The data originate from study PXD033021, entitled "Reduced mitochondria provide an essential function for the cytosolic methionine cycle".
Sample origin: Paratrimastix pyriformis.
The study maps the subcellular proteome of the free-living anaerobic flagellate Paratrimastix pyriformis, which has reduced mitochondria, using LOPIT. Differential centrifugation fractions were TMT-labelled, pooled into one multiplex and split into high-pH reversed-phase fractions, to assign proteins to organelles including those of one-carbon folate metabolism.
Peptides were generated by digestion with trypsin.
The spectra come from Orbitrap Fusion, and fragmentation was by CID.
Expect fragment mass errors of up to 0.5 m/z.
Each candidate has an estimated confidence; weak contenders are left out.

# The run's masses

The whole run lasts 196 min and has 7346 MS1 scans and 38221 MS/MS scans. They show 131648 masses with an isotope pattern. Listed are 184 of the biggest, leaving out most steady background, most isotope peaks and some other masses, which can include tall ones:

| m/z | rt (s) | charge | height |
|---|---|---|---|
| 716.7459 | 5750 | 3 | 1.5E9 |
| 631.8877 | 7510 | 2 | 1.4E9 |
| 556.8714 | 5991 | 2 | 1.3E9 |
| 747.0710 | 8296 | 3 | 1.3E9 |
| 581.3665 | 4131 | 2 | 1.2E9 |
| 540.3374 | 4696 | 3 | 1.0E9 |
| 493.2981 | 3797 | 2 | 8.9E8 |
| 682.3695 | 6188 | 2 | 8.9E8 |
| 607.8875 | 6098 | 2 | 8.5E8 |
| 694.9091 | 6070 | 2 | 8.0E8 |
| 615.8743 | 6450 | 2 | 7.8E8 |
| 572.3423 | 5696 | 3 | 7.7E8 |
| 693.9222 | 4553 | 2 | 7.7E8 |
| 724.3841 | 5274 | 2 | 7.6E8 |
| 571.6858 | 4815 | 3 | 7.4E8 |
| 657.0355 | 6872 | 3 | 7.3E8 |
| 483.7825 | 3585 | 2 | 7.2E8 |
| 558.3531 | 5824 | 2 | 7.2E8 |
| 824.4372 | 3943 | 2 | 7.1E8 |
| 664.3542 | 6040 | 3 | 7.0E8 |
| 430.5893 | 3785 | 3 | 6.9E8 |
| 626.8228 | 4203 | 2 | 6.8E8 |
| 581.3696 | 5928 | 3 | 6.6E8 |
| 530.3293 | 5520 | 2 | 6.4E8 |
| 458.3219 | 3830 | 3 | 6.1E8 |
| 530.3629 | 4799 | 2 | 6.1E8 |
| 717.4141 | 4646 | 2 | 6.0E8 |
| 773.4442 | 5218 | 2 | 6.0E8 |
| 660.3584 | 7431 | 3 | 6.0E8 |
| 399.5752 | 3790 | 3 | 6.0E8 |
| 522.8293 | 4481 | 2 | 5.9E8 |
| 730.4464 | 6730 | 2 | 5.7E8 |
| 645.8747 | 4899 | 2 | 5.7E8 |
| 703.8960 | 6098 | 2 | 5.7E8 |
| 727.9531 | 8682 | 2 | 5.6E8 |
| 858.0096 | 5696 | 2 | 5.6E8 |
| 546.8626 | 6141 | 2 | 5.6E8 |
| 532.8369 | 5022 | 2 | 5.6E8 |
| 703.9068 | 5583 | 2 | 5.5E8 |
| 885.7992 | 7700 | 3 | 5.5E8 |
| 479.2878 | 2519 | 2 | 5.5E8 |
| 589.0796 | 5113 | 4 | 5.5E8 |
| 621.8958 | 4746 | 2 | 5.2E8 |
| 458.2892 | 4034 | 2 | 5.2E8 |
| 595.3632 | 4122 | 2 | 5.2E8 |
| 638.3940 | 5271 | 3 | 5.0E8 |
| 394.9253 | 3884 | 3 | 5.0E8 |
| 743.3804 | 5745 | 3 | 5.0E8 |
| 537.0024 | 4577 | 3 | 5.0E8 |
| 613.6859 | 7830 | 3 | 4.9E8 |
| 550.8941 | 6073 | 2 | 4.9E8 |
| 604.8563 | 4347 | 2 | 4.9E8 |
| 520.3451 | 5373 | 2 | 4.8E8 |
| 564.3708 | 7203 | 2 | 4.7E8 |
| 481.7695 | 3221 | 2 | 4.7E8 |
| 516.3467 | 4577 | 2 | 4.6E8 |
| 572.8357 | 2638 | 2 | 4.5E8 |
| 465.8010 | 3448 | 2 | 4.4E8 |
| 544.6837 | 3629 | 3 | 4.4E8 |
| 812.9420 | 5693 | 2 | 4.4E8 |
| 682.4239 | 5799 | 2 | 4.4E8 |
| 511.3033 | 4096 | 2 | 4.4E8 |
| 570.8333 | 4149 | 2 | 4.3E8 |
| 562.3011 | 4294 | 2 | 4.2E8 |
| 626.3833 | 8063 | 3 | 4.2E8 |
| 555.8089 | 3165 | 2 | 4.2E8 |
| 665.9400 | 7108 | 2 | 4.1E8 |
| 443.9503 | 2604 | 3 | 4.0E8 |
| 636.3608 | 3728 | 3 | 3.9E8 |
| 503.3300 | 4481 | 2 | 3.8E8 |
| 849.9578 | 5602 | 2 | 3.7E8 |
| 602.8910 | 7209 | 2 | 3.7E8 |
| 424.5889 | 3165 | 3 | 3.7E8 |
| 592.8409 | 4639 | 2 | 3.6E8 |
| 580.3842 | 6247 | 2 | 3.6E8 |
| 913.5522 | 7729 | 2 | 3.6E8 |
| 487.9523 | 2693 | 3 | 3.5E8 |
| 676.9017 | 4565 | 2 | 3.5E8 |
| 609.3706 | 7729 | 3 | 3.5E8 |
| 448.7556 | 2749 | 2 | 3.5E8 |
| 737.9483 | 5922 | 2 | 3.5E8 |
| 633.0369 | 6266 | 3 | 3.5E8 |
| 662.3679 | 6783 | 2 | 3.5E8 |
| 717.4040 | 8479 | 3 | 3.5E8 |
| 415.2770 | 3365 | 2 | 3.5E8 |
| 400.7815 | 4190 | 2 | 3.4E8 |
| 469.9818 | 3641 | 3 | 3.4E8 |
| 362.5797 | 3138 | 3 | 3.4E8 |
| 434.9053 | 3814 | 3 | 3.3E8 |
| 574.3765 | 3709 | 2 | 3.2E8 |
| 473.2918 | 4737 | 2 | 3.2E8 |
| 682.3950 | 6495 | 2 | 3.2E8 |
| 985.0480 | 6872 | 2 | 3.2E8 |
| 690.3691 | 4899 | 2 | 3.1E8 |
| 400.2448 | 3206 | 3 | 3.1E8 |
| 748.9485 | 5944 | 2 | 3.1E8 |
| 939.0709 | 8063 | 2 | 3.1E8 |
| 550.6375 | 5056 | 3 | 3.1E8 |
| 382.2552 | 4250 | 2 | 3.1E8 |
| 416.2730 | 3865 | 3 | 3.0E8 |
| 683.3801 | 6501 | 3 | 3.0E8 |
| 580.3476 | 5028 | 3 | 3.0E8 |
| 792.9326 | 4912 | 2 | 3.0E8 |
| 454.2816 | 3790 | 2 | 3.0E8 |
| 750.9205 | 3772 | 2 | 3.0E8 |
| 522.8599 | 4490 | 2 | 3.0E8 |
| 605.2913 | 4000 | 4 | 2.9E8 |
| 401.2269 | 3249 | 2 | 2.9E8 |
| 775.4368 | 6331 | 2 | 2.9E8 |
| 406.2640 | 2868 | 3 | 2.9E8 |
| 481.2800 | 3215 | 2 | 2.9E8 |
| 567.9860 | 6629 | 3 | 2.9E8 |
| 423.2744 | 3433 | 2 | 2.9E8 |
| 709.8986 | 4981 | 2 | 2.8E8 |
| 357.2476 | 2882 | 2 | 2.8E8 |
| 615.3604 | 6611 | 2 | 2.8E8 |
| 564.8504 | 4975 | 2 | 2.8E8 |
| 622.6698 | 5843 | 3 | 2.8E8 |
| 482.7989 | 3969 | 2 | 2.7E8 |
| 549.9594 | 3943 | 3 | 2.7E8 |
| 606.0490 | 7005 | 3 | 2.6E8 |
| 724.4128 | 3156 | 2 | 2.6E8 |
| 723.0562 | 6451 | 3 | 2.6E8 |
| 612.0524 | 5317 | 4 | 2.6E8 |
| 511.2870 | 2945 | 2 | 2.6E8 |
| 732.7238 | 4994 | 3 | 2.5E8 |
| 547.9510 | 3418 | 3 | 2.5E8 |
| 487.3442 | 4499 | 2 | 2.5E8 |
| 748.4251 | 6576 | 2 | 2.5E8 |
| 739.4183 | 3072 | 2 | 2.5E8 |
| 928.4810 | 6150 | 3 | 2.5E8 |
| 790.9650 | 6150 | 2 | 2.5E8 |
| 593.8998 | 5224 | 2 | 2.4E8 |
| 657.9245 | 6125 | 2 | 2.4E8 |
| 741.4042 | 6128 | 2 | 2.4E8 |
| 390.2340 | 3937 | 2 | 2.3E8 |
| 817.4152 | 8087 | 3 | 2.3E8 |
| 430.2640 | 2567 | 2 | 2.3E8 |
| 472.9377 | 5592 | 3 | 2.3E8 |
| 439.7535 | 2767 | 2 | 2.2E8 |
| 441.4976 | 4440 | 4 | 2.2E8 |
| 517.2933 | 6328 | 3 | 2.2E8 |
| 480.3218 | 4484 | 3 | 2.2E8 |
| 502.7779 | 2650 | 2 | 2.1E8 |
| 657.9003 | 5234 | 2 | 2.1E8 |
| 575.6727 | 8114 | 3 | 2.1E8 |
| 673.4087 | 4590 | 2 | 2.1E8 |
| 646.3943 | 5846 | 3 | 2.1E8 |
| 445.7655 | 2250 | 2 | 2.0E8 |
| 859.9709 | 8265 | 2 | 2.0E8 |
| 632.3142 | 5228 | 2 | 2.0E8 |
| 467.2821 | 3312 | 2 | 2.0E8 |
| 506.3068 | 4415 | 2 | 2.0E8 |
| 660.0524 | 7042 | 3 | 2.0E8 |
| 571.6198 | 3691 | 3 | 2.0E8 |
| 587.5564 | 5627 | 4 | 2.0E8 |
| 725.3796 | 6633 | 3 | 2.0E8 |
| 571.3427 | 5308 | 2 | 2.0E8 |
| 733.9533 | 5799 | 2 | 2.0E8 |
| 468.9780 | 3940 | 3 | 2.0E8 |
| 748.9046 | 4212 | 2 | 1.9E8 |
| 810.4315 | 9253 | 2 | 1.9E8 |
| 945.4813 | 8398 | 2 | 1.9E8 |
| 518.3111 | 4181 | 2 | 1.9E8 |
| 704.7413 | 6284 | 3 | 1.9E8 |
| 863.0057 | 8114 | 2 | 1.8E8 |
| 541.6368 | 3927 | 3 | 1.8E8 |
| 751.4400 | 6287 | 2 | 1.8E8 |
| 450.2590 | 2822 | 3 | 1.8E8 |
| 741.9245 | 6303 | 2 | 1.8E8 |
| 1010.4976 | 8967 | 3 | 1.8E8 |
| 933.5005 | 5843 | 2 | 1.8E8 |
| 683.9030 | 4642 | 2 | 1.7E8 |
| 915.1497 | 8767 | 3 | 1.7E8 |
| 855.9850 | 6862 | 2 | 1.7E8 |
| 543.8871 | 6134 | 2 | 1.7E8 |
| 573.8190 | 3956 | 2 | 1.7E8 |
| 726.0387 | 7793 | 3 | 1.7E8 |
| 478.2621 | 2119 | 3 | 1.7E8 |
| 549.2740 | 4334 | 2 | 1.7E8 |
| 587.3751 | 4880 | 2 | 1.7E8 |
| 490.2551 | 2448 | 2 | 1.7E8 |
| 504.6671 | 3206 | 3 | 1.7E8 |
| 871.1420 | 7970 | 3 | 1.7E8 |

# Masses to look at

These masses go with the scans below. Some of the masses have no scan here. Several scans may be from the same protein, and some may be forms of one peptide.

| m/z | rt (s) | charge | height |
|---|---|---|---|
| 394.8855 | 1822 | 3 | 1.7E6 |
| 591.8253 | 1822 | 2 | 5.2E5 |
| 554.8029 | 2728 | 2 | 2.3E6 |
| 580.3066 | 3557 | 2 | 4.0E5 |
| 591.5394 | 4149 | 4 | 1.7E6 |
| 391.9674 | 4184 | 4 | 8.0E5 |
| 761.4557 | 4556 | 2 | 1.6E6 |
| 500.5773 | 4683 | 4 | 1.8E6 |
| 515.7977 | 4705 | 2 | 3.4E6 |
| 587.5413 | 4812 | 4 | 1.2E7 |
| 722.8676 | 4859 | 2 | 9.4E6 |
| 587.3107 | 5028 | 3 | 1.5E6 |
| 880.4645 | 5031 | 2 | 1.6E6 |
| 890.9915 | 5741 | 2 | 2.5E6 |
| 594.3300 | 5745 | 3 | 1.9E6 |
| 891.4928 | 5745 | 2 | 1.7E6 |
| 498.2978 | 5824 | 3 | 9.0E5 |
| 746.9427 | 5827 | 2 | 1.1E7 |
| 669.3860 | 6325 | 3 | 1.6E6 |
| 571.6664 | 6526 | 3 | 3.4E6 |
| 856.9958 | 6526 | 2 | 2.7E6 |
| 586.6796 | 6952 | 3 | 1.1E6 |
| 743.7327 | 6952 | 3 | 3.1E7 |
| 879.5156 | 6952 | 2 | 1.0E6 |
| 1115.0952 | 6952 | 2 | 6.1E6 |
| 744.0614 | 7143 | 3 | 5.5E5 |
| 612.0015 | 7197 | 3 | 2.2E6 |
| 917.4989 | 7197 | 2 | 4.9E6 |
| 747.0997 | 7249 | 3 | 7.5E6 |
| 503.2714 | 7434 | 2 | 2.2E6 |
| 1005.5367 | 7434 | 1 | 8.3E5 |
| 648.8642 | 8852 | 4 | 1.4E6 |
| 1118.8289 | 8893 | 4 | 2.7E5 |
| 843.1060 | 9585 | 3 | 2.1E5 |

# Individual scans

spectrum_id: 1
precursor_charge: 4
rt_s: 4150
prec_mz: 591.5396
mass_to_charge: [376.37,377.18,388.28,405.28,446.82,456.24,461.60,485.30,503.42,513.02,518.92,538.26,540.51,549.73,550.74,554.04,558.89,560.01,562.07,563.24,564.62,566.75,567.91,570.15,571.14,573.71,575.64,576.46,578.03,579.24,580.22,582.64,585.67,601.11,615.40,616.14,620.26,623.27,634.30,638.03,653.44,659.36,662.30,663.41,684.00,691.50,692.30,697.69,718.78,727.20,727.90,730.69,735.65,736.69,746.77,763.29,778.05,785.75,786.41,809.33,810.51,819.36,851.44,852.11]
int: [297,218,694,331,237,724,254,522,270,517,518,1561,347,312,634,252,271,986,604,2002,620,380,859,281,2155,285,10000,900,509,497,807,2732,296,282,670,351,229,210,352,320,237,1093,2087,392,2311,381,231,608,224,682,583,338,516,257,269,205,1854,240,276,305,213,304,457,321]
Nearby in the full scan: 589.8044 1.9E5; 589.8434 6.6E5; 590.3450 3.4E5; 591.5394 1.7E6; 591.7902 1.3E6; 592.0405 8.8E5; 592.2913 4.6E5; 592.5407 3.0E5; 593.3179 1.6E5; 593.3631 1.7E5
Peak annotations:
388.28 y3+
563.24 b3+
567.91 b8++ or y14+++
659.36 b15+++
662.30 b4+
663.41 b4+ iso1
684.00 y11++
778.05 y13++
Sequences that fit:
1. [+229.1629]-FGEVM[+15.9949]TSHERPTGWDNVR (0.99)
Protein: dolichyl-diphosphooligosaccharide--protein glycotransferase (PAPYR_2101, A0ABQ8UQT7)

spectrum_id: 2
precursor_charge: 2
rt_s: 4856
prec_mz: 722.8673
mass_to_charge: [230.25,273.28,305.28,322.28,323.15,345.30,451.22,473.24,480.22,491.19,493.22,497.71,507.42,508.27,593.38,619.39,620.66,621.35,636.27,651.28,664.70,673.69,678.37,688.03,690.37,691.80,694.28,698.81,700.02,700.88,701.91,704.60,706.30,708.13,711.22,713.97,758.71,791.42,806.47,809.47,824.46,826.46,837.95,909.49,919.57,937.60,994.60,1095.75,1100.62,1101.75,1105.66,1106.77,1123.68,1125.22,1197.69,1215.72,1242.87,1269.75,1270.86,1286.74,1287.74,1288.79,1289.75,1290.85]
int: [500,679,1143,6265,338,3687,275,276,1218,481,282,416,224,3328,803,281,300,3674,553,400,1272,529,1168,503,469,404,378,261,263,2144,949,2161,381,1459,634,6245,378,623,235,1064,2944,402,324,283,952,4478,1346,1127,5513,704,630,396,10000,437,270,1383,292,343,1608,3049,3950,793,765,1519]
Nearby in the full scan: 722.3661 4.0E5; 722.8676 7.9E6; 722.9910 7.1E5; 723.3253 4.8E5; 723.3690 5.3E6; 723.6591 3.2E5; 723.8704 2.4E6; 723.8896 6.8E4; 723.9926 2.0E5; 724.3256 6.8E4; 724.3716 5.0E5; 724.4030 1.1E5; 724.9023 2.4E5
Peak annotations:
305.28 y2-NH3+
322.28 y2+
345.30 b1+
451.22 y3+
480.22 a2+
508.27 y4+ or b2+
593.38 a3+
619.39 y5-NH3+
621.35 b3+
704.60 b4-H2O+
706.30 y6-NH3+
713.97 parent-H2O++
791.42 b5-H2O+
806.47 y7-H2O+
809.47 b5+
824.46 y7+
919.57 b6-H2O+ or y8-H2O+
937.60 y8+
994.60 b7+
1100.62 y9+
1101.75 y9+ iso1
1105.66 b8-H2O+
1106.77 b8-H2O+ iso1
1123.68 b8+
1270.86 b9+
Sequences that fit:
1. [+229.1629]-DYLTSQGEFR (0.99)
Protein: dolichyl-diphosphooligosaccharide--protein glycotransferase (PAPYR_2101, A0ABQ8UQT7)

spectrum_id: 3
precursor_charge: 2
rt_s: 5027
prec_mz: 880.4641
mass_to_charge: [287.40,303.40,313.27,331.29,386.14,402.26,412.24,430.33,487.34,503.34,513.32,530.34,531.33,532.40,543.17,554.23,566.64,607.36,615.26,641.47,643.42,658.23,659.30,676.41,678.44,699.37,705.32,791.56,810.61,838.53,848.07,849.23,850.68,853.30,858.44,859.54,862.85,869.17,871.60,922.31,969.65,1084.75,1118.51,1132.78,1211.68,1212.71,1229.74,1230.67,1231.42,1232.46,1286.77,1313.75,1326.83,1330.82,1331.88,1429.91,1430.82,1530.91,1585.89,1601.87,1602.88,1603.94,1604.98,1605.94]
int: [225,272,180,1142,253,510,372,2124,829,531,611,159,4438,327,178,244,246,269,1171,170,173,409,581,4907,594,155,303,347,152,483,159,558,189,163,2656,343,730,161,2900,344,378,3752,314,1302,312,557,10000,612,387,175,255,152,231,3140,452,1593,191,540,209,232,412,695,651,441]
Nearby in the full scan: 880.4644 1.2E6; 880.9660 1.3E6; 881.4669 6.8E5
Peak annotations:
303.40 a1+
331.29 b1+
402.26 a2+
412.24 b2-H2O+
430.33 b2+
503.34 a3+
513.32 b3-H2O+
531.33 b3+
532.40 b3+ iso1
615.26 y11++
659.30 y6-NH3+
676.41 y6+
791.56 y7+
838.53 b6+
871.60 parent-H2O++
922.31 y8+
969.65 b7+
1084.75 b8+
1132.78 y10+
1211.68 y11-H2O+
1229.74 y11+
1230.67 y11+ iso1
1326.83 b10+
1330.82 y12+
1331.88 y12+ iso1
1429.91 y13+
1430.82 y13+ iso1
1585.89 b13+
Sequences that fit:
1. [+229.1629]-TVTPPLMDQNTASR (0.99)
Protein: Sec16 Sec23-binding domain-containing protein (PAPYR_5208, A0ABQ8ULS4)

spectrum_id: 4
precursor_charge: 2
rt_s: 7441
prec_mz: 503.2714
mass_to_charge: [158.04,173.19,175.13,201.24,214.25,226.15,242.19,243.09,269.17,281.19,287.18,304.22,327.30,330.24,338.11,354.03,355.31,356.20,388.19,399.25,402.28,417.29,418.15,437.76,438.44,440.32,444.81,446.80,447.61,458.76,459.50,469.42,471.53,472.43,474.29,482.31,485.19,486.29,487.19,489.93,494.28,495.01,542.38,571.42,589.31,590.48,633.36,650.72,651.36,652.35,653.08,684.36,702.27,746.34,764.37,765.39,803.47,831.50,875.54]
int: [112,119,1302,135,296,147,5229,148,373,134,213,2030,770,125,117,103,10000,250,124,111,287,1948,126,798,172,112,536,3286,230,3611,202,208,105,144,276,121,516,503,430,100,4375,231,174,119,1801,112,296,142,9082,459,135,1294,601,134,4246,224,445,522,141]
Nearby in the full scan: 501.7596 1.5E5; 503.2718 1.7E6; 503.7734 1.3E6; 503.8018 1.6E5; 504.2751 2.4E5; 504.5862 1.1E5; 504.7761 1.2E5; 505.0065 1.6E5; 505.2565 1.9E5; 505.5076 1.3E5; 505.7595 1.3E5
Peak annotations:
175.13 y1+
214.25 a2+
242.19 b2+
287.18 y2-NH3+
304.22 y2+
327.30 a3+
355.31 b3+
356.20 b3+ iso1
417.29 y3+
418.15 y3+ iso1
437.76 y7-H2O++
446.80 y7++
474.29 a4+
485.19 b4-NH3+
494.28 parent-H2O++
589.31 b5+
590.48 b5+ iso1
633.36 y5-H2O+
651.36 y5+
652.35 y5+ iso1
684.36 b6-H2O+
702.27 b6+
764.37 y6+
765.39 y6+ iso1
803.47 a7+
831.50 b7+
Sequences that fit:
1. [+42.0106]-AQLFSIER (0.95)
Protein: Sec16 Sec23-binding domain-containing protein (PAPYR_5208, A0ABQ8ULS4)

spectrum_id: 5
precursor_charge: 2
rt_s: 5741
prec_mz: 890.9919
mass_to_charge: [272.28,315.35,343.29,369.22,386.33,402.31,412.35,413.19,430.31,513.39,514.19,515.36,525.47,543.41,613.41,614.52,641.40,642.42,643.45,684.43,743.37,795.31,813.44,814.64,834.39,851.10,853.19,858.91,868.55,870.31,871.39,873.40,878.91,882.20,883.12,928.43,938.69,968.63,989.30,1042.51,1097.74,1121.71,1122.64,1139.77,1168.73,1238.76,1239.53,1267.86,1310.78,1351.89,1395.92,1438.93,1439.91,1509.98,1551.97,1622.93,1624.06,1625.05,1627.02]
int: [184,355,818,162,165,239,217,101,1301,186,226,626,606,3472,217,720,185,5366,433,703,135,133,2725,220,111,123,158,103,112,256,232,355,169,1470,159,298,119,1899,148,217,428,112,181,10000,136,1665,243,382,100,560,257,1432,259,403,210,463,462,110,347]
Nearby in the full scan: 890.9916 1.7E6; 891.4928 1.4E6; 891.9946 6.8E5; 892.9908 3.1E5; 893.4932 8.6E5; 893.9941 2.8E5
Peak annotations:
272.28 y2+
315.35 a1+
343.29 b1+
386.33 y3+
402.31 a2+
412.35 b2-H2O+
430.31 b2+
514.19 y4+
515.36 a3+
525.47 b3-H2O+
543.41 b3+
613.41 y5+
614.52 a4+
642.42 b4+
643.45 b4+ iso1
684.43 y6+
813.44 y7+
814.64 y7+ iso1
882.20 parent-H2O++
928.43 y8+
968.63 b7+
1042.51 y9+
1097.74 b8+
1139.77 y10+
1168.73 b9+
1238.76 y11+
1267.86 b10+
1351.89 y12+
1395.92 b11+
1438.93 y13+
1439.91 y13+ iso1
1509.98 b12+
Sequences that fit:
1. [+229.1629]-LSLVPNDEAVQNPR (0.99)
Protein: Endoplasmic reticulum junction formation protein lunapark (PAPYR_4922, A0ABQ8UP73)

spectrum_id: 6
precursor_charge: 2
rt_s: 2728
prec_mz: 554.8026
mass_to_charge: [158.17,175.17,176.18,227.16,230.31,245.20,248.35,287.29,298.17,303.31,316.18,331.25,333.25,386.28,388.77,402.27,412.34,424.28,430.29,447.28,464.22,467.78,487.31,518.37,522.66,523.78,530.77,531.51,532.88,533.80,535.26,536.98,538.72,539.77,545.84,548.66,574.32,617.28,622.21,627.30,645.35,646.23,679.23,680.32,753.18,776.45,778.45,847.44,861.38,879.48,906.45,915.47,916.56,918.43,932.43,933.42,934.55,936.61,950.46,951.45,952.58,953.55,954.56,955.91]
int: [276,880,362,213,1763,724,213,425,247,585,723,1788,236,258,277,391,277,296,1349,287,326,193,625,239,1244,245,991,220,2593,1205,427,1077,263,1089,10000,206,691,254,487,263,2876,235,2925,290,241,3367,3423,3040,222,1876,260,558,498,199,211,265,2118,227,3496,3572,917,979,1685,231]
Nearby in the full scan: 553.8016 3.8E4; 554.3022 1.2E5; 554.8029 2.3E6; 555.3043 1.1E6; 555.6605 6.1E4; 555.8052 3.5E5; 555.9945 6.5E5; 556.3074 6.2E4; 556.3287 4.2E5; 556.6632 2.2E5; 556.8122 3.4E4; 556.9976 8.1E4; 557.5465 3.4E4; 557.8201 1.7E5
Peak annotations:
158.17 y1-NH3+
175.17 y1+
245.20 y2-NH3+
303.31 a1+
316.18 y3-NH3+
331.25 b1+
333.25 y3+
402.27 a2+
412.34 b2-H2O+
430.29 b2+
447.28 y4-NH3+
464.22 y4+
487.31 b3+
518.37 y5-NH3+
535.26 y5+
545.84 parent-H2O++
574.32 b4+
645.35 b5+
646.23 b5+ iso1
679.23 y7+
680.32 y7+ iso1
776.45 b6+
778.45 y8+
847.44 b7+
934.55 b8+
Sequences that fit:
1. [+229.1629]-TVGSAMASR (0.99)
Protein: dolichyl-diphosphooligosaccharide--protein glycotransferase (PAPYR_2101, A0ABQ8UQT7)

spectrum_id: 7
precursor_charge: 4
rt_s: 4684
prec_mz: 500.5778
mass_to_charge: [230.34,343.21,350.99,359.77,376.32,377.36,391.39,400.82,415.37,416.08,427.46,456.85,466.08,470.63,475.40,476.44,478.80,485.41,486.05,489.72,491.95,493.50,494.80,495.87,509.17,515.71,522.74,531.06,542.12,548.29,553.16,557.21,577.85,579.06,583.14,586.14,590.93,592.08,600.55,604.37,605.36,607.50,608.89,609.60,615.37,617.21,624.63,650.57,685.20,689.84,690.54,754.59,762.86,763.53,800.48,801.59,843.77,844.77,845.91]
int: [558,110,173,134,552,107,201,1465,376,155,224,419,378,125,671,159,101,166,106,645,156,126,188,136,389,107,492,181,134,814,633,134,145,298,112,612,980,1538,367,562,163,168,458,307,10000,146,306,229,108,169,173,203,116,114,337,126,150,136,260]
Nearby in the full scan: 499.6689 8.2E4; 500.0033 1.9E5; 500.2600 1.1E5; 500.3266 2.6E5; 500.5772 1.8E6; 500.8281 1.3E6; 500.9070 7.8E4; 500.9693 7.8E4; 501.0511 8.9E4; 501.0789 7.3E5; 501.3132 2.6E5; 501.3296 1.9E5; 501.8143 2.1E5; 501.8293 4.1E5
Peak annotations:
376.32 y1+
377.36 y1+ iso1
400.82 y5++ or b6+++
415.37 b3++
475.40 y2+
476.44 y2+ iso1
586.14 y8++
600.55 b6++
604.37 y3+
605.36 y3+ iso1
650.57 y9++
800.48 y5+
Sequences that fit:
1. [+229.1629]-IK[+229.1629]ETLRPVEVK[+229.1629] (0.99)
Protein: Sec16 Sec23-binding domain-containing protein (PAPYR_5208, A0ABQ8ULS4)

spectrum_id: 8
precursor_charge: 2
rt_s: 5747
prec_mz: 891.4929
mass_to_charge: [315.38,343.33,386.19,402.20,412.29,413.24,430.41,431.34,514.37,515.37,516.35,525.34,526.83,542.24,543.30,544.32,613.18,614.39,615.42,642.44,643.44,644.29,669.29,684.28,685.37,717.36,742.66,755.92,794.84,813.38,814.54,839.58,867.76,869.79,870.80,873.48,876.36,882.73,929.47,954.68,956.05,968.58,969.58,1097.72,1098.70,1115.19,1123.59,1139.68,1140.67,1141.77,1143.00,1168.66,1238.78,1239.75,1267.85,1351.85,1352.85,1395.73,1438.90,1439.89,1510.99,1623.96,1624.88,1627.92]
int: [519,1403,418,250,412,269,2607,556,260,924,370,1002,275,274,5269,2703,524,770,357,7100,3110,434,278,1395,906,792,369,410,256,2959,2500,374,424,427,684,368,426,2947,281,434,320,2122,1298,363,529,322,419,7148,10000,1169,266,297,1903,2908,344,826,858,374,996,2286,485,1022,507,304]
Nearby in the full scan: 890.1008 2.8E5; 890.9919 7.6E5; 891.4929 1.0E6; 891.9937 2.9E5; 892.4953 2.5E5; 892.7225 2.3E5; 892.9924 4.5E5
Peak annotations:
315.38 a1+
343.33 b1+
386.19 y3+
412.29 b2-H2O+
430.41 b2+
431.34 b2+ iso1
514.37 y4+
515.37 a3+
525.34 b3-H2O+
543.30 b3+
614.39 a4+
642.44 b4+
643.44 b4+ iso1
684.28 y6+
813.38 y7+
968.58 b7+
969.58 b7+ iso1
1097.72 b8+
1139.68 y10+
1140.67 a9+
1168.66 b9+
1238.78 y11+
1239.75 a10+
1267.85 b10+
1351.85 y12+
1352.85 y12+ iso1
1395.73 b11+
1438.90 y13+
Sequences that fit:
1. [+229.1629]-LSLVPNDEAVQNPR as its M+1 isotope (0.90)
2. [+229.1629]-LSLVPNDEAVQ[+0.9840]NPR (0.05)
A deamidated peptide is hard to tell from a heavier isotope of the unmodified one.
Protein: Endoplasmic reticulum junction formation protein lunapark (PAPYR_4922, A0ABQ8UP73)

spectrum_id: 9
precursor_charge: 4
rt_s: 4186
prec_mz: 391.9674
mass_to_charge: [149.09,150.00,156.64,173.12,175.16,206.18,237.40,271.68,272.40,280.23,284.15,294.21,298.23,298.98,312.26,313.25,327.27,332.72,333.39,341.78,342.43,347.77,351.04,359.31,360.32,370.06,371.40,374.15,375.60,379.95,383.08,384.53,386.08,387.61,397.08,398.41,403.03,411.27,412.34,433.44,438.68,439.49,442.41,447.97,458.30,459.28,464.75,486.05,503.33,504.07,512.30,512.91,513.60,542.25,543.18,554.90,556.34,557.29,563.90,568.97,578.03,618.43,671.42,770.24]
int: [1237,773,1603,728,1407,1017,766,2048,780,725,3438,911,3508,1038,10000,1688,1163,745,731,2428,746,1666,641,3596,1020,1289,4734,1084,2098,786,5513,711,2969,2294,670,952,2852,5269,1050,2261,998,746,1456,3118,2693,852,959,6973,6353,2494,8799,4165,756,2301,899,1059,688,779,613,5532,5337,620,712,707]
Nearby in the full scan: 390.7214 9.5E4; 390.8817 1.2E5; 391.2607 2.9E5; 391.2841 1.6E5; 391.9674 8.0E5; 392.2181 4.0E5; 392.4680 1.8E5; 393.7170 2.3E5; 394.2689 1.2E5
Peak annotations: none made
Sequences that fit: no confident match

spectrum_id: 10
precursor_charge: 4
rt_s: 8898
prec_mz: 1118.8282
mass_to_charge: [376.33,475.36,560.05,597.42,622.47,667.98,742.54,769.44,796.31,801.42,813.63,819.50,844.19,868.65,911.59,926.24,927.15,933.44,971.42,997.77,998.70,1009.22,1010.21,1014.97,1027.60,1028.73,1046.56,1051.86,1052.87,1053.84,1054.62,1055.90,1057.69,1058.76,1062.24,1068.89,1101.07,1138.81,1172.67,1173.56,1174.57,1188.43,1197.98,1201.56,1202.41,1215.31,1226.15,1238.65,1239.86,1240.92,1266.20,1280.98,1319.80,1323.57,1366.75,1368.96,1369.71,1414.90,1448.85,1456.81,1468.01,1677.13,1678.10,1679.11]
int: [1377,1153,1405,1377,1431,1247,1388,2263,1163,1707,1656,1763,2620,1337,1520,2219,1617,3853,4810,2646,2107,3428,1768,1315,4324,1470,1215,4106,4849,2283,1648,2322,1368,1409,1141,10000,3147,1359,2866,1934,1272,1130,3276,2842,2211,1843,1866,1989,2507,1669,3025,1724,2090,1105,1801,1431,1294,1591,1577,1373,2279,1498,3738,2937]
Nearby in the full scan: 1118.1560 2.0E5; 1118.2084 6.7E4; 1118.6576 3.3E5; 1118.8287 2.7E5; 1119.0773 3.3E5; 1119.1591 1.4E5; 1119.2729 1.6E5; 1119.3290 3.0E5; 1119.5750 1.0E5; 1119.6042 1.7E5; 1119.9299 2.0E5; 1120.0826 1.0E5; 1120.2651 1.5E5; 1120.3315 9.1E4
Peak annotations: none made
Sequences that fit: no reliable match

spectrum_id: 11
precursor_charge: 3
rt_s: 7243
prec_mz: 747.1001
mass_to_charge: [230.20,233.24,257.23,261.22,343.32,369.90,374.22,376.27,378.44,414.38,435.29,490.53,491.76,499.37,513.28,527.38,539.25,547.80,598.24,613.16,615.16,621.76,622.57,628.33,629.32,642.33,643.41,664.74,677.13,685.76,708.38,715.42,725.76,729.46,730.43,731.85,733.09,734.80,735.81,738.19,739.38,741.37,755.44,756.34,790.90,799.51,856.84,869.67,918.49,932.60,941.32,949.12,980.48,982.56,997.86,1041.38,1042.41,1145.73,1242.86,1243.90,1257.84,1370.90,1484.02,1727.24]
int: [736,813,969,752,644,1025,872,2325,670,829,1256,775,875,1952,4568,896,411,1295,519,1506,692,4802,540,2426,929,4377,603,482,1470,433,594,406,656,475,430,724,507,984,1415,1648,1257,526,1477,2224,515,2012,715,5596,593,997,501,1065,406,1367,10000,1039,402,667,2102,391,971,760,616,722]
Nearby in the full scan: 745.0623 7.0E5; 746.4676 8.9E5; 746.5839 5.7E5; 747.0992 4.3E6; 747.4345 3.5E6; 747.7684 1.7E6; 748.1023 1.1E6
Peak annotations:
257.23 y2++
343.32 b1+
376.27 y1+
414.38 b2+
435.29 y5++ or b6++
491.76 y6++
499.37 a3+ or b7++
513.28 y2+
527.38 b3+
547.80 b8++
621.76 y8++
628.33 y3+
642.33 b4+
643.41 b4+ iso1
677.13 b10-H2O++ or y9-H2O++
741.37 parent-H2O+++
755.44 b5+
756.34 y4+
799.51 y11++
856.84 y12++
869.67 y5+ or b6+
932.60 b14++
949.12 y14++
980.48 b7-NH3+
982.56 y6+
1145.73 y7+
1242.86 y8+
1243.90 y8+ iso1
1484.02 b11+
Sequences that fit:
1. [+229.1629]-IALDLNQPYLLQDHK[+229.1629] (0.99)
Protein: Uncharacterized protein (PAPYR_8391, A0ABQ8UEX9)

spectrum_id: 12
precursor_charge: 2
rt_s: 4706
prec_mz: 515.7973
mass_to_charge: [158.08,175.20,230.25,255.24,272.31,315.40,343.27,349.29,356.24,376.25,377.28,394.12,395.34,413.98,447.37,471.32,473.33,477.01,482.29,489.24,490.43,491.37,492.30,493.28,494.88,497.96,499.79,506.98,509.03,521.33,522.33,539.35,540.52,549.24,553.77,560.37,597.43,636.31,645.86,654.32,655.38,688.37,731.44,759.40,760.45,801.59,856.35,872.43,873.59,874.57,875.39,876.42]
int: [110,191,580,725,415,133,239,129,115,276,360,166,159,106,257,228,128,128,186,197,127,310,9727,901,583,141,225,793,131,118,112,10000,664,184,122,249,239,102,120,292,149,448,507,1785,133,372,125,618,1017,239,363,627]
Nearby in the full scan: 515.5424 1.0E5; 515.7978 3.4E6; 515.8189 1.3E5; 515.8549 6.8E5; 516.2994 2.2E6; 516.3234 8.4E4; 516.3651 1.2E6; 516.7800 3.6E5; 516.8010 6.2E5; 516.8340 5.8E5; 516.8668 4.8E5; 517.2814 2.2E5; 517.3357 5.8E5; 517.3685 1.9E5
Peak annotations:
255.24 y2-NH3+
272.31 y2+
377.28 b1+
492.30 b2+
493.28 b2+ iso1
506.98 parent-H2O++
539.35 y5+
540.52 y5+ iso1
654.32 y6+
655.38 y6+ iso1
731.44 a5+
759.40 b5+
760.45 b5+ iso1
Sequences that fit:
1. [+229.1629]-FDGPIPR (0.99)
Protein: Protein BTN (PAPYR_10289, A0ABQ8U6B4)

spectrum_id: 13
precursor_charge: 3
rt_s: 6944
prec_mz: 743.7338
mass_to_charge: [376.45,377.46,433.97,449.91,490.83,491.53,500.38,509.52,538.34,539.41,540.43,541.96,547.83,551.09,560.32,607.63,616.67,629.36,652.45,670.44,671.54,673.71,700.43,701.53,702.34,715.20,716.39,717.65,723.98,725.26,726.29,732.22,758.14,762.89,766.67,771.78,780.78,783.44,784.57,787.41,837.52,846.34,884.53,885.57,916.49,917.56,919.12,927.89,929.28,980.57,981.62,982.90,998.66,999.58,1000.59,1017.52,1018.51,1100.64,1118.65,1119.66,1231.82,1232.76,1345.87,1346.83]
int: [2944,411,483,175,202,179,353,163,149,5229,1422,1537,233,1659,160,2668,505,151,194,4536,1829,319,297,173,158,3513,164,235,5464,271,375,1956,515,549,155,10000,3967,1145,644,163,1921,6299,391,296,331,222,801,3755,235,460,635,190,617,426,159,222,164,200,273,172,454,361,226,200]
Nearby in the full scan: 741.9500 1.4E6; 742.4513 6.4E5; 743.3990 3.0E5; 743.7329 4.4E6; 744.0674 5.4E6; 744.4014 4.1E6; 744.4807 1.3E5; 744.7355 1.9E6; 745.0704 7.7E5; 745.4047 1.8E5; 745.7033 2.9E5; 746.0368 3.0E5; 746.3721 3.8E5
Peak annotations:
376.45 y1+
377.46 y1+ iso1
539.41 y2+
540.43 y2+ iso1
551.09 b9-H2O++
616.67 b10++
670.44 y3+
671.54 y3+ iso1
700.43 b5+
701.53 b5+ iso1
715.20 b12-H2O++
723.98 b12++
771.78 b13-H2O++
780.78 b13++
783.44 y4+
784.57 y4+ iso1
846.34 b14++
884.53 y5+
916.49 b7+
917.56 b7+ iso1
927.89 b15++
980.57 y6-H2O+
981.62 y6-NH3+
998.66 y6+
1017.52 b8+
1018.51 b8+ iso1
1100.64 b9-H2O+
1118.65 b9+
1119.66 b9+ iso1
1231.82 b10+
1232.76 b10+ iso1
1345.87 b11+
1346.83 b11+ iso1
Sequences that fit:
1. [+229.1629]-VDGQASETTLNTLMYK[+229.1629] (0.99)
Protein: dolichyl-diphosphooligosaccharide--protein glycotransferase (PAPYR_2101, A0ABQ8UQT7)

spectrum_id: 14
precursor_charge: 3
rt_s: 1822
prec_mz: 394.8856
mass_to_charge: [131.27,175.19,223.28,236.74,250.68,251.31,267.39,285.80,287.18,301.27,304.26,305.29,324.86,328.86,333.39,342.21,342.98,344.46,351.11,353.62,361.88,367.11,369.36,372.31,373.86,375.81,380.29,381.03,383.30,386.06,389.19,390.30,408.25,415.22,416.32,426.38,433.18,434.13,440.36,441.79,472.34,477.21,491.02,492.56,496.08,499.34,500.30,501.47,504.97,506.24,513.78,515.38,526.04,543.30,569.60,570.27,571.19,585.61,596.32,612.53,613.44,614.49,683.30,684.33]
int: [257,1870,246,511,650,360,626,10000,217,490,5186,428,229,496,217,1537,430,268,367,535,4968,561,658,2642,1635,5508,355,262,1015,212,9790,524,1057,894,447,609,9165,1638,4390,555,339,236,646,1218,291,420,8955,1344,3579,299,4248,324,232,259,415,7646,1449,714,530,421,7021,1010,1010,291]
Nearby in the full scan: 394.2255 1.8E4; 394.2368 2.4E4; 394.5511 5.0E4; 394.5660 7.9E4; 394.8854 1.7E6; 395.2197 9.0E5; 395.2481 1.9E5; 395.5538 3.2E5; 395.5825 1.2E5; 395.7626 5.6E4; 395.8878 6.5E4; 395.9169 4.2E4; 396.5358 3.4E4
Peak annotations:
175.19 y1+
285.80 y4++
287.18 y2-NH3+
301.27 b1+
304.26 y2+
342.21 y5++
372.31 b2+
375.81 b5++
389.19 parent-H2O+++
415.22 y3-H2O+
433.18 y3+
434.13 y3+ iso1
440.36 b6++
441.79 y7++
472.34 a3+
500.30 b3+
501.47 b3+ iso1
504.97 b7++
570.27 y4+
571.19 y4+ iso1
613.44 b4+
614.49 b4+ iso1
683.30 y5+
684.33 y5+ iso1
Sequences that fit:
1. [+229.1629]-AAQLHEER (0.99)
Protein: Endoplasmic reticulum junction formation protein lunapark (PAPYR_4922, A0ABQ8UP73)

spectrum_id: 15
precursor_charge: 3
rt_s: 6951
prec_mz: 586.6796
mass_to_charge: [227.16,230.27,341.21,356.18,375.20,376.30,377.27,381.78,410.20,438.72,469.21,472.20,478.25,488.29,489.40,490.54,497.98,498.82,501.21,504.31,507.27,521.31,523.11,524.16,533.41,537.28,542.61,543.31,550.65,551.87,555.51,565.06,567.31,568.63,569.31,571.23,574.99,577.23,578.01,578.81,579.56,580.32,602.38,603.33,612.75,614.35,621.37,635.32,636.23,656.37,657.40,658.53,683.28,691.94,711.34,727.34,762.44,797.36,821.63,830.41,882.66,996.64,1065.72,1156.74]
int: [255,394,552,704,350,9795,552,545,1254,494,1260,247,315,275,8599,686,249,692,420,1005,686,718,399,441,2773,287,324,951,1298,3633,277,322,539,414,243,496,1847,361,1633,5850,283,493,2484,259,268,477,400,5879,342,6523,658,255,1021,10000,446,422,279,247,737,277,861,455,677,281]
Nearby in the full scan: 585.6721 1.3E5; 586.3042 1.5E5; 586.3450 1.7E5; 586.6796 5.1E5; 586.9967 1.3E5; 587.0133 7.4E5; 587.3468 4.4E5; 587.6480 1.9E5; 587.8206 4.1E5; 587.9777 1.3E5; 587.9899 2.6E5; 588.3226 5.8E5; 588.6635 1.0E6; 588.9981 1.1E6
Peak annotations:
376.30 y1+
381.78 y4++
438.72 y5++
472.20 b2+
489.40 y2+
490.54 y2+ iso1
498.82 b7++
543.31 b3+
551.87 y7++
578.81 b8++
602.38 y3+
603.33 y3+ iso1
635.32 b9++
656.37 b4+
657.40 b4+ iso1
683.28 b10-H2O++ or b10-NH3++
691.94 b10++
762.44 y4+
882.66 b6+
996.64 b7+
Sequences that fit:
1. [+229.1629]-EIALPENC[+57.0215]LIK[+229.1629] (0.99)
Protein: Uncharacterized protein (PAPYR_8379, A0ABQ8UDG3)

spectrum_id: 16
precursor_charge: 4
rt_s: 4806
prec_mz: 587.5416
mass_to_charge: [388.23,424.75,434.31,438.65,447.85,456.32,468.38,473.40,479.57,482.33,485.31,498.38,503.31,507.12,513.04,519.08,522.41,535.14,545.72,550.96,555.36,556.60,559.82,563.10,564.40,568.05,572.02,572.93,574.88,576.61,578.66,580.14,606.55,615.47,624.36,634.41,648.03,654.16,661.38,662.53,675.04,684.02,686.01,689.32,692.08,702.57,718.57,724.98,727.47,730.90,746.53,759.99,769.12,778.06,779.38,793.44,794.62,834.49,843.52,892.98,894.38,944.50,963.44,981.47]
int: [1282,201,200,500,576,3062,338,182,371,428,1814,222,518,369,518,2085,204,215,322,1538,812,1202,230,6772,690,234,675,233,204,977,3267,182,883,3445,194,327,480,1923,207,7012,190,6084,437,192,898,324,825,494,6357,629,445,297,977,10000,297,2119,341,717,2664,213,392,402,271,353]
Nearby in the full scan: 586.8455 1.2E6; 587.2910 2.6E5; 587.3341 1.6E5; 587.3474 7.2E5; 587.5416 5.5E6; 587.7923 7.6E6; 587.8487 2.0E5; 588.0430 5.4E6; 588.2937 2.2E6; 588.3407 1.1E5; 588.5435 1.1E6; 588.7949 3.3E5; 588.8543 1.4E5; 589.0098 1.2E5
Against scan 1, this peptide measures about 15.99 Da lighter. The peaks in common include scan 1's b4+, y3+, y11++ and y13++. Shifted by that mass, divided by the ion's charge: that scan's b15+++ to 654.16.
Peak annotations:
388.23 y3+
434.31 b2+
456.32 y11+++
485.31 y4-H2O+ or y12+++
503.31 y4+
519.08 y13+++
550.96 y9++
606.55 y10-H2O++
615.47 y10++
654.16 b15+++
662.53 b4+
684.02 y11++
689.32 y5+
692.08 b16+++
718.57 y12-H2O++
727.47 y12++
769.12 y13-H2O++
778.06 y13++
793.44 b5+
794.62 b5+ iso1
843.52 y14++
892.98 y15++
894.38 b6+
944.50 y8+
981.47 b7+
Sequences that fit:
1. [+229.1629]-FGEVMTSHERPTGWDNVR (0.99)
Protein: dolichyl-diphosphooligosaccharide--protein glycotransferase (PAPYR_2101, A0ABQ8UQT7)

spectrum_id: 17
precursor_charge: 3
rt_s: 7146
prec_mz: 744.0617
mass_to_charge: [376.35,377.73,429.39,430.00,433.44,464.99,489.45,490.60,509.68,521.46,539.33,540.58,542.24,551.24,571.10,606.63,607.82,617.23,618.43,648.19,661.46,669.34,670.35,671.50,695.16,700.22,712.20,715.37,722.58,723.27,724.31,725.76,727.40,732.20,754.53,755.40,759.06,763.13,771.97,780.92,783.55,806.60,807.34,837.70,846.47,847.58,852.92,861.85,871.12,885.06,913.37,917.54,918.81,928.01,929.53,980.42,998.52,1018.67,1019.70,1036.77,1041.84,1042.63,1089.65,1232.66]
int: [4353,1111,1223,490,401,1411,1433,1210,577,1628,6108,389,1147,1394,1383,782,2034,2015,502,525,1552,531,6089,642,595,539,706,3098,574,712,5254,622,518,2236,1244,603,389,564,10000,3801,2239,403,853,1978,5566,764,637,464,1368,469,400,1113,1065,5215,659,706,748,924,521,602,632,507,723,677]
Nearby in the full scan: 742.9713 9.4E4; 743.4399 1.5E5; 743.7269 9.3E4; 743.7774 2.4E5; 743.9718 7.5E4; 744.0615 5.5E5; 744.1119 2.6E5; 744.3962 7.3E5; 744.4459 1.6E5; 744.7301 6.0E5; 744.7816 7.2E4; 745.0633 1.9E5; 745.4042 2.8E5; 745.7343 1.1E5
Relative to scan 13, this peptide measures about 0.98 Da heavier. Recurring here: that scan's b13++, b14++, b15++, y1+, y2+, y3+, y4+ and y6+.
Peak annotations:
376.35 y1+
521.46 y2-H2O+
539.33 y2+
551.24 b9-H2O++
607.82 b10-H2O++
617.23 b10++
670.35 y3+
671.50 y3+ iso1
715.37 b12-H2O++
724.31 b12++
771.97 b13-H2O++
780.92 b13++
783.55 y4+
837.70 b14-H2O++
846.47 b14++
917.54 b7+
928.01 b15++
998.52 y6+
1018.67 b8+
1019.70 b8+ iso1
1232.66 b10+
Sequences that fit:
1. [+229.1629]-VDGQ[+0.9840]ASETTLNTLMYK[+229.1629] (0.70)
Protein: dolichyl-diphosphooligosaccharide--protein glycotransferase (PAPYR_2101, A0ABQ8UQT7), if the peptide is right

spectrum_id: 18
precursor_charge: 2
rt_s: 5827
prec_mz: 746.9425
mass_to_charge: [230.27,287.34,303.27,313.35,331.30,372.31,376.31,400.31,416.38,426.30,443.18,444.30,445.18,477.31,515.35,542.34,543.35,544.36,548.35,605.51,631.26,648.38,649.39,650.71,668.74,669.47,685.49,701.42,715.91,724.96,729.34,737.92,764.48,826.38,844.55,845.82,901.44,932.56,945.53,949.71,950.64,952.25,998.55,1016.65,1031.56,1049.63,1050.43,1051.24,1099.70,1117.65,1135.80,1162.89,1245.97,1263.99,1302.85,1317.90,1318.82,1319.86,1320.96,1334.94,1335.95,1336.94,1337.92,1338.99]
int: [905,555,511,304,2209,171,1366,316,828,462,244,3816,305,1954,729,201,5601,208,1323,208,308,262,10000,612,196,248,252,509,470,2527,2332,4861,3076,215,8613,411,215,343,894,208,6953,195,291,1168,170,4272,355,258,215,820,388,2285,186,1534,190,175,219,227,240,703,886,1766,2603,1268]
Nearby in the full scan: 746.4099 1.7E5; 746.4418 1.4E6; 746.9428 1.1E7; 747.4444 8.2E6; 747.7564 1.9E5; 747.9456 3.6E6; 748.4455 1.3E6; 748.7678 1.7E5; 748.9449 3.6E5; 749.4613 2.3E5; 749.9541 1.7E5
Peak annotations:
303.27 a1+
331.30 b1+
376.31 y1+
416.38 a2+
426.30 b2-H2O+
444.30 b2+
445.18 b2+ iso1
477.31 y2+
515.35 a3+
543.35 b3+
544.36 b3+ iso1
548.35 y3+
649.39 y4+
701.42 a4+
729.34 b4+
737.92 parent-H2O++
764.48 y5+
844.55 b5+
932.56 y6-H2O+
945.53 b6+
950.64 y6+
998.55 b7-H2O+
1016.65 b7+
1031.56 y7-H2O+
1049.63 y7+
1099.70 b8-H2O+
1117.65 b8+
1162.89 y8+
Sequences that fit:
1. [+229.1629]-TIVWDTATK[+229.1629] (0.99)
Protein: Sec16 Sec23-binding domain-containing protein (PAPYR_5208, A0ABQ8ULS4)

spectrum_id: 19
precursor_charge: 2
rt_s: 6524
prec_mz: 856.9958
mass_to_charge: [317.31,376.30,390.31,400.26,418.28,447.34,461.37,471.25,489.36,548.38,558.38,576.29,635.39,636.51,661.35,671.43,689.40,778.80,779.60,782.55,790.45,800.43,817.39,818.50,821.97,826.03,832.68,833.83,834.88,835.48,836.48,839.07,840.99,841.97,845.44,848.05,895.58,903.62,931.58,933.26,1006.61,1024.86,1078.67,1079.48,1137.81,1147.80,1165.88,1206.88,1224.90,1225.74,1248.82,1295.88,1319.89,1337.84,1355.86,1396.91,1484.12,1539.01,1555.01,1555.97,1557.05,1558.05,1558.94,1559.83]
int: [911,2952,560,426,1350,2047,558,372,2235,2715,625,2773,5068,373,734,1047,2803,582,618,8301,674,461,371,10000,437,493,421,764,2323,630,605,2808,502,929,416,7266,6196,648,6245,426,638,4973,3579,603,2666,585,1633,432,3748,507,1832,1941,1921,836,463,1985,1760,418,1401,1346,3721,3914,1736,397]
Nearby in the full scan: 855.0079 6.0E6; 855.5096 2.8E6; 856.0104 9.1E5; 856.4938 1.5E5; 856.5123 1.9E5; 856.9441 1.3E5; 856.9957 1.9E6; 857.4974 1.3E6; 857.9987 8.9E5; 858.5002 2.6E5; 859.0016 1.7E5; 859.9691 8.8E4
Peak annotations:
317.31 b1+
376.30 y1+
390.31 a2+
400.26 b2-H2O+
418.28 b2+
447.34 y2+
461.37 a3+
471.25 b3-H2O+
489.36 b3+
548.38 y3+
558.38 b4-H2O+
576.29 b4+
635.39 y4+
636.51 y4+ iso1
661.35 a5+
671.43 b5-H2O+
689.40 b5+
782.55 y5+
790.45 a6+
800.43 b6-H2O+
818.50 b6+
848.05 parent-H2O++
895.58 y6+
903.62 a7+
931.58 b7+
1006.61 y7-H2O+
1024.86 y7+
1078.67 b8+
1079.48 b8+ iso1
1137.81 y8+
1147.80 b9-H2O+
1165.88 b9+
1206.88 y9-H2O+
1224.90 y9+
1225.74 y9+ iso1
1248.82 b10-H2O+
1295.88 y10+
1319.89 b11-H2O+
1337.84 b11+
1396.91 y11+
Sequences that fit:
1. [+229.1629]-STASLEIFSTAK[+229.1629] (0.99)
Protein: Sec16 Sec23-binding domain-containing protein (PAPYR_5208, A0ABQ8ULS4)

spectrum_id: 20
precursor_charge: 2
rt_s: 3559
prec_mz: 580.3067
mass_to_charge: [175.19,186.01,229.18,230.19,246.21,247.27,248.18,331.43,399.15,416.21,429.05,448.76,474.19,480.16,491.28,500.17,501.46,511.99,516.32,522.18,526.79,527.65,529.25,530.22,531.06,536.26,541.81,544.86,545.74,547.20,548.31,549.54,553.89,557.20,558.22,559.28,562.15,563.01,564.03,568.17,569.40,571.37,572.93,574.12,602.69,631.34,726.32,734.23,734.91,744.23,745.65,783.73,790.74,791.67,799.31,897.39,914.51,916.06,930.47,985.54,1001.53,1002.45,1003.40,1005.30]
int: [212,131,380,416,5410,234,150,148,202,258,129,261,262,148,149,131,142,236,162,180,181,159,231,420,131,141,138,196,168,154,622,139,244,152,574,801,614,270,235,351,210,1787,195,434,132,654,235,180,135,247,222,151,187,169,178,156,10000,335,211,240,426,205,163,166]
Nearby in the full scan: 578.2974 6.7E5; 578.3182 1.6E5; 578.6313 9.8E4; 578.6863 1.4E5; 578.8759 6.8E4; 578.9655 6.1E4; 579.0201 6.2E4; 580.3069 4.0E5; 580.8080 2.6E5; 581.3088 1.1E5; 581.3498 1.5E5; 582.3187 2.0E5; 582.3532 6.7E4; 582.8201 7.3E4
Peak annotations:
175.19 y1+
229.18 y2-NH3+
246.21 y2+
416.21 b1+
529.25 y5+
530.22 b2+
531.06 b2+ iso1
571.37 parent-H2O++
631.34 b3+
726.32 y7-H2O+
744.23 y7+
914.51 b6+
985.54 b7+
Sequences that fit:
1. [+229.1629]-WNTPADAR (0.95)
Protein: dolichyl-diphosphooligosaccharide--protein glycotransferase (PAPYR_2101, A0ABQ8UQT7)

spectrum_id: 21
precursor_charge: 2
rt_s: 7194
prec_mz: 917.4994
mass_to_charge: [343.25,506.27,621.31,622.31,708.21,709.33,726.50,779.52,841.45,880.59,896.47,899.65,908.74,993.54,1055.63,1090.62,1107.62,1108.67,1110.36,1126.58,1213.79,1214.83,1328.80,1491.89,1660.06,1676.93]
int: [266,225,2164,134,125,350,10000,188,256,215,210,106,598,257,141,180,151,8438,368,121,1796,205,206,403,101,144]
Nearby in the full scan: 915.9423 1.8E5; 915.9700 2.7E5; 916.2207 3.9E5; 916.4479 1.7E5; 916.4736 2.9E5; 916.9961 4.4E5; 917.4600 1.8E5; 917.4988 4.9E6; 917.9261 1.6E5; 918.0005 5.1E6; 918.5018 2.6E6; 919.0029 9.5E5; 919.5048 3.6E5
Peak annotations:
343.25 b1+
506.27 b2+
621.31 b3+
622.31 b3+ iso1
709.33 y6-NH3+
726.50 y6+
779.52 b5+
841.45 y7+
880.59 b6+
908.74 parent-H2O++
993.54 b7+
1090.62 b8-H2O+
1108.67 b8+
1213.79 y11+
1214.83 y11+ iso1
1328.80 y12+
1491.89 y13+
1660.06 b13+
Sequences that fit:
1. [+229.1629]-IYDGTTIDPNNLIR (0.99)
Protein: Uncharacterized protein (PAPYR_8391, A0ABQ8UEX9)

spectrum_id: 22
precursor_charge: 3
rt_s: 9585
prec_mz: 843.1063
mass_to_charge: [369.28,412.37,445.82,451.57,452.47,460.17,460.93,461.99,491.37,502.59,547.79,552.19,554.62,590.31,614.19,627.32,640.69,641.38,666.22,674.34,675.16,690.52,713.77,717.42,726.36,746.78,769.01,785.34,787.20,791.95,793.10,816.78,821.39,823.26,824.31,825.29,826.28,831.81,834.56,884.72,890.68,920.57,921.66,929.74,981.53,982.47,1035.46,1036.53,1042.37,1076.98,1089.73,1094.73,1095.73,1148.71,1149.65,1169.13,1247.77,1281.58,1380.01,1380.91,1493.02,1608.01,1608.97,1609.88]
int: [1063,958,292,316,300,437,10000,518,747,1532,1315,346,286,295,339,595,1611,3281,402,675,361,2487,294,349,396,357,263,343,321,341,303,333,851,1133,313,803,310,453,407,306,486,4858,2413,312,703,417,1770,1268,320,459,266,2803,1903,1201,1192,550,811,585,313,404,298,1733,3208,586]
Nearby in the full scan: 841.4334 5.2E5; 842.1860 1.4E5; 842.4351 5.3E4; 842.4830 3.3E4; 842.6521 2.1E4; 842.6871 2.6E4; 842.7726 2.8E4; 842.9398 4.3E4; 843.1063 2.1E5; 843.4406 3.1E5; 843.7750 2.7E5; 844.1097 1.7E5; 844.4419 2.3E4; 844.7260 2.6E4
Peak annotations:
369.28 y3+
412.37 y7++
460.93 y8++
547.79 b7++
690.52 b9++
717.42 y12++
726.36 y6+
821.39 b5+
823.26 y7+
824.31 y7+ iso1
920.57 y8+
921.66 y8+ iso1
981.53 b6+
982.47 b6+ iso1
1035.46 y9+
1036.53 y9+ iso1
1094.73 b7+
1095.73 b7+ iso1
1148.71 y10+ or b17++
1247.77 y11+
1380.01 b9+
1493.02 b10+
1608.01 b11+
Sequences that fit:
1. [+229.1629]-YPALFC[+57.0215]LWVIDPPLEDHGR (0.99)
Protein: Uncharacterized protein (PAPYR_8391, A0ABQ8UEX9)

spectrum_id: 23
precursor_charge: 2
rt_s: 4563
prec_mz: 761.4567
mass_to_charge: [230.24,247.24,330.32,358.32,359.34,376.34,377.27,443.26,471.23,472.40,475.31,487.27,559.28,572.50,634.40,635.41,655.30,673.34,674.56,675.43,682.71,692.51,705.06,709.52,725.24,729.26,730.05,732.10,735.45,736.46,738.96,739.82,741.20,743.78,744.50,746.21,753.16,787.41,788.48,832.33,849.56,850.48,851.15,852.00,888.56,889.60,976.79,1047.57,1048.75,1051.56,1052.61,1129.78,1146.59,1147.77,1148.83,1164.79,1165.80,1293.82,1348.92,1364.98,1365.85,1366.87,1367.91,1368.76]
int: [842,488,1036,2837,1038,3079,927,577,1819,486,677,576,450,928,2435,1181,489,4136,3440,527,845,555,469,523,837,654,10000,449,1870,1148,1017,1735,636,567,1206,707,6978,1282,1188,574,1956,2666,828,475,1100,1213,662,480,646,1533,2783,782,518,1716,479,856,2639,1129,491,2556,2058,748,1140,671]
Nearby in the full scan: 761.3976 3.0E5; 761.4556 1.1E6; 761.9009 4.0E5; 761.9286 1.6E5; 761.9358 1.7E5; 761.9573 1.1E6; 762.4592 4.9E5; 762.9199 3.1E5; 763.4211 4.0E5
Peak annotations:
330.32 a1+
358.32 b1+ or y1-H2O+
376.34 y1+
377.27 y1+ iso1
443.26 a2+
471.23 b2+
472.40 b2+ iso1
475.31 y2+
559.28 y3-NH3+
634.40 b3+
635.41 b3+ iso1
673.34 y4+
735.45 b4+
736.46 b4+ iso1
787.41 y5+
832.33 b5-NH3+
849.56 b5+
888.56 y6+
1047.57 b7+
1051.56 y7+
1129.78 b8-NH3+
1147.77 y8-NH3+
1148.83 y8-NH3+ iso1
1164.79 y8+
Sequences that fit:
1. [+229.1629]-QIYTNPTVK[+229.1629] (0.99)
Protein: Uncharacterized protein (PAPYR_8379, A0ABQ8UDG3)

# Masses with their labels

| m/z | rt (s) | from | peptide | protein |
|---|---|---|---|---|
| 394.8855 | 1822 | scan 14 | [+229.1629]-AAQLHEER | Endoplasmic reticulum junction formation protein lunapark (A0ABQ8UP73) |
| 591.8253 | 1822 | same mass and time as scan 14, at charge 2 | [+229.1629]-AAQLHEER | Endoplasmic reticulum junction formation protein lunapark (A0ABQ8UP73) |
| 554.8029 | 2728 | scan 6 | [+229.1629]-TVGSAMASR | dolichyl-diphosphooligosaccharide--protein glycotransferase (A0ABQ8UQT7) |
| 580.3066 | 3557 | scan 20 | [+229.1629]-WNTPADAR | dolichyl-diphosphooligosaccharide--protein glycotransferase (A0ABQ8UQT7) |
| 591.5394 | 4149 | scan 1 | [+229.1629]-FGEVM[+15.9949]TSHERPTGWDNVR | dolichyl-diphosphooligosaccharide--protein glycotransferase (A0ABQ8UQT7) |
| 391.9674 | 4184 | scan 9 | unknown | - |
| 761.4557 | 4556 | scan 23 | [+229.1629]-QIYTNPTVK[+229.1629] | Uncharacterized protein (A0ABQ8UDG3) |
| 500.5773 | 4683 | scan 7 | [+229.1629]-IK[+229.1629]ETLRPVEVK[+229.1629] | Sec16 Sec23-binding domain-containing protein (A0ABQ8ULS4) |
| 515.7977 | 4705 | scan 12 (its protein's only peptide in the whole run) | [+229.1629]-FDGPIPR | Protein BTN (A0ABQ8U6B4) (rests on one peptide) |
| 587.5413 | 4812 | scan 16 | [+229.1629]-FGEVMTSHERPTGWDNVR | dolichyl-diphosphooligosaccharide--protein glycotransferase (A0ABQ8UQT7) |
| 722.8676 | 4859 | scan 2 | [+229.1629]-DYLTSQGEFR | dolichyl-diphosphooligosaccharide--protein glycotransferase (A0ABQ8UQT7) |
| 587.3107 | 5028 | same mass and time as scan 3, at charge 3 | [+229.1629]-TVTPPLMDQNTASR | Sec16 Sec23-binding domain-containing protein (A0ABQ8ULS4) |
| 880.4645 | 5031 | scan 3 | [+229.1629]-TVTPPLMDQNTASR | Sec16 Sec23-binding domain-containing protein (A0ABQ8ULS4) |
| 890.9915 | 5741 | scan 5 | [+229.1629]-LSLVPNDEAVQNPR | Endoplasmic reticulum junction formation protein lunapark (A0ABQ8UP73) |
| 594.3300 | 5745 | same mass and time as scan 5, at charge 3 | [+229.1629]-LSLVPNDEAVQNPR | Endoplasmic reticulum junction formation protein lunapark (A0ABQ8UP73) |
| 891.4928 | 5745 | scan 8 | [+229.1629]-LSLVPNDEAVQNPR as its M+1 isotope | Endoplasmic reticulum junction formation protein lunapark (A0ABQ8UP73) |
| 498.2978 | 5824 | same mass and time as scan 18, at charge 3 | [+229.1629]-TIVWDTATK[+229.1629] | Sec16 Sec23-binding domain-containing protein (A0ABQ8ULS4) |
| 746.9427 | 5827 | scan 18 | [+229.1629]-TIVWDTATK[+229.1629] | Sec16 Sec23-binding domain-containing protein (A0ABQ8ULS4) |
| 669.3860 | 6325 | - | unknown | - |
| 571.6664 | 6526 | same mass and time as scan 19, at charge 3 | [+229.1629]-STASLEIFSTAK[+229.1629] | Sec16 Sec23-binding domain-containing protein (A0ABQ8ULS4) |
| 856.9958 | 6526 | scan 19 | [+229.1629]-STASLEIFSTAK[+229.1629] | Sec16 Sec23-binding domain-containing protein (A0ABQ8ULS4) |
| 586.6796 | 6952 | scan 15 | [+229.1629]-EIALPENC[+57.0215]LIK[+229.1629] | Uncharacterized protein (A0ABQ8UDG3) |
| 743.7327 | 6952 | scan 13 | [+229.1629]-VDGQASETTLNTLMYK[+229.1629] | dolichyl-diphosphooligosaccharide--protein glycotransferase (A0ABQ8UQT7) |
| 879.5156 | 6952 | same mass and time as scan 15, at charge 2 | [+229.1629]-EIALPENC[+57.0215]LIK[+229.1629] | Uncharacterized protein (A0ABQ8UDG3) |
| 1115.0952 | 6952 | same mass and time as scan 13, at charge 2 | [+229.1629]-VDGQASETTLNTLMYK[+229.1629] | dolichyl-diphosphooligosaccharide--protein glycotransferase (A0ABQ8UQT7) |
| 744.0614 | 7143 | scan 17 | [+229.1629]-VDGQ[+0.9840]ASETTLNTLMYK[+229.1629] (uncertain) | dolichyl-diphosphooligosaccharide--protein glycotransferase (A0ABQ8UQT7), if the peptide is right |
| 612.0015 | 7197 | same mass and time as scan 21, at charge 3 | [+229.1629]-IYDGTTIDPNNLIR | Uncharacterized protein (A0ABQ8UEX9) |
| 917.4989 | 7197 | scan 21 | [+229.1629]-IYDGTTIDPNNLIR | Uncharacterized protein (A0ABQ8UEX9) |
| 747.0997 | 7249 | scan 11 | [+229.1629]-IALDLNQPYLLQDHK[+229.1629] | Uncharacterized protein (A0ABQ8UEX9) |
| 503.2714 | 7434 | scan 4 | [+42.0106]-AQLFSIER | Sec16 Sec23-binding domain-containing protein (A0ABQ8ULS4) |
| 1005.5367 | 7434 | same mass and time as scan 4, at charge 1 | [+42.0106]-AQLFSIER | Sec16 Sec23-binding domain-containing protein (A0ABQ8ULS4) |
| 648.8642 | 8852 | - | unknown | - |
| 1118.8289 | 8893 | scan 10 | unknown | - |
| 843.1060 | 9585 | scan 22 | [+229.1629]-YPALFC[+57.0215]LWVIDPPLEDHGR | Uncharacterized protein (A0ABQ8UEX9) |

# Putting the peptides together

- Scans 1, 2, 6, 13, 16 and 20: 5 peptides of dolichyl-diphosphooligosaccharide--protein glycotransferase (PAPYR_2101, A0ABQ8UQT7). These scans cover residues 1377-1384, 1417-1425, 1477-1502 and 1508-1525 of its 1561 residues. Scan 17 may belong here too.
- Scans 3, 4, 7, 18 and 19: 5 peptides of Sec16 Sec23-binding domain-containing protein (PAPYR_5208, A0ABQ8ULS4). These scans cover residues 2-9, 38-49, 191-199, 854-864 and 1037-1050 of its 1128 residues.
- Scans 5, 8 and 14: 2 peptides of Endoplasmic reticulum junction formation protein lunapark (PAPYR_4922, A0ABQ8UP73). These scans cover residues 104-111 and 134-147 of its 383 residues.
- Scans 11, 21 and 22: 3 peptides of Uncharacterized protein (PAPYR_8391, A0ABQ8UEX9). These scans cover residues 344-362, 553-567 and 873-886 of its 1061 residues.
- Scans 15 and 23: 2 peptides of Uncharacterized protein (PAPYR_8379, A0ABQ8UDG3). These scans cover residues 51-70 of its 328 residues.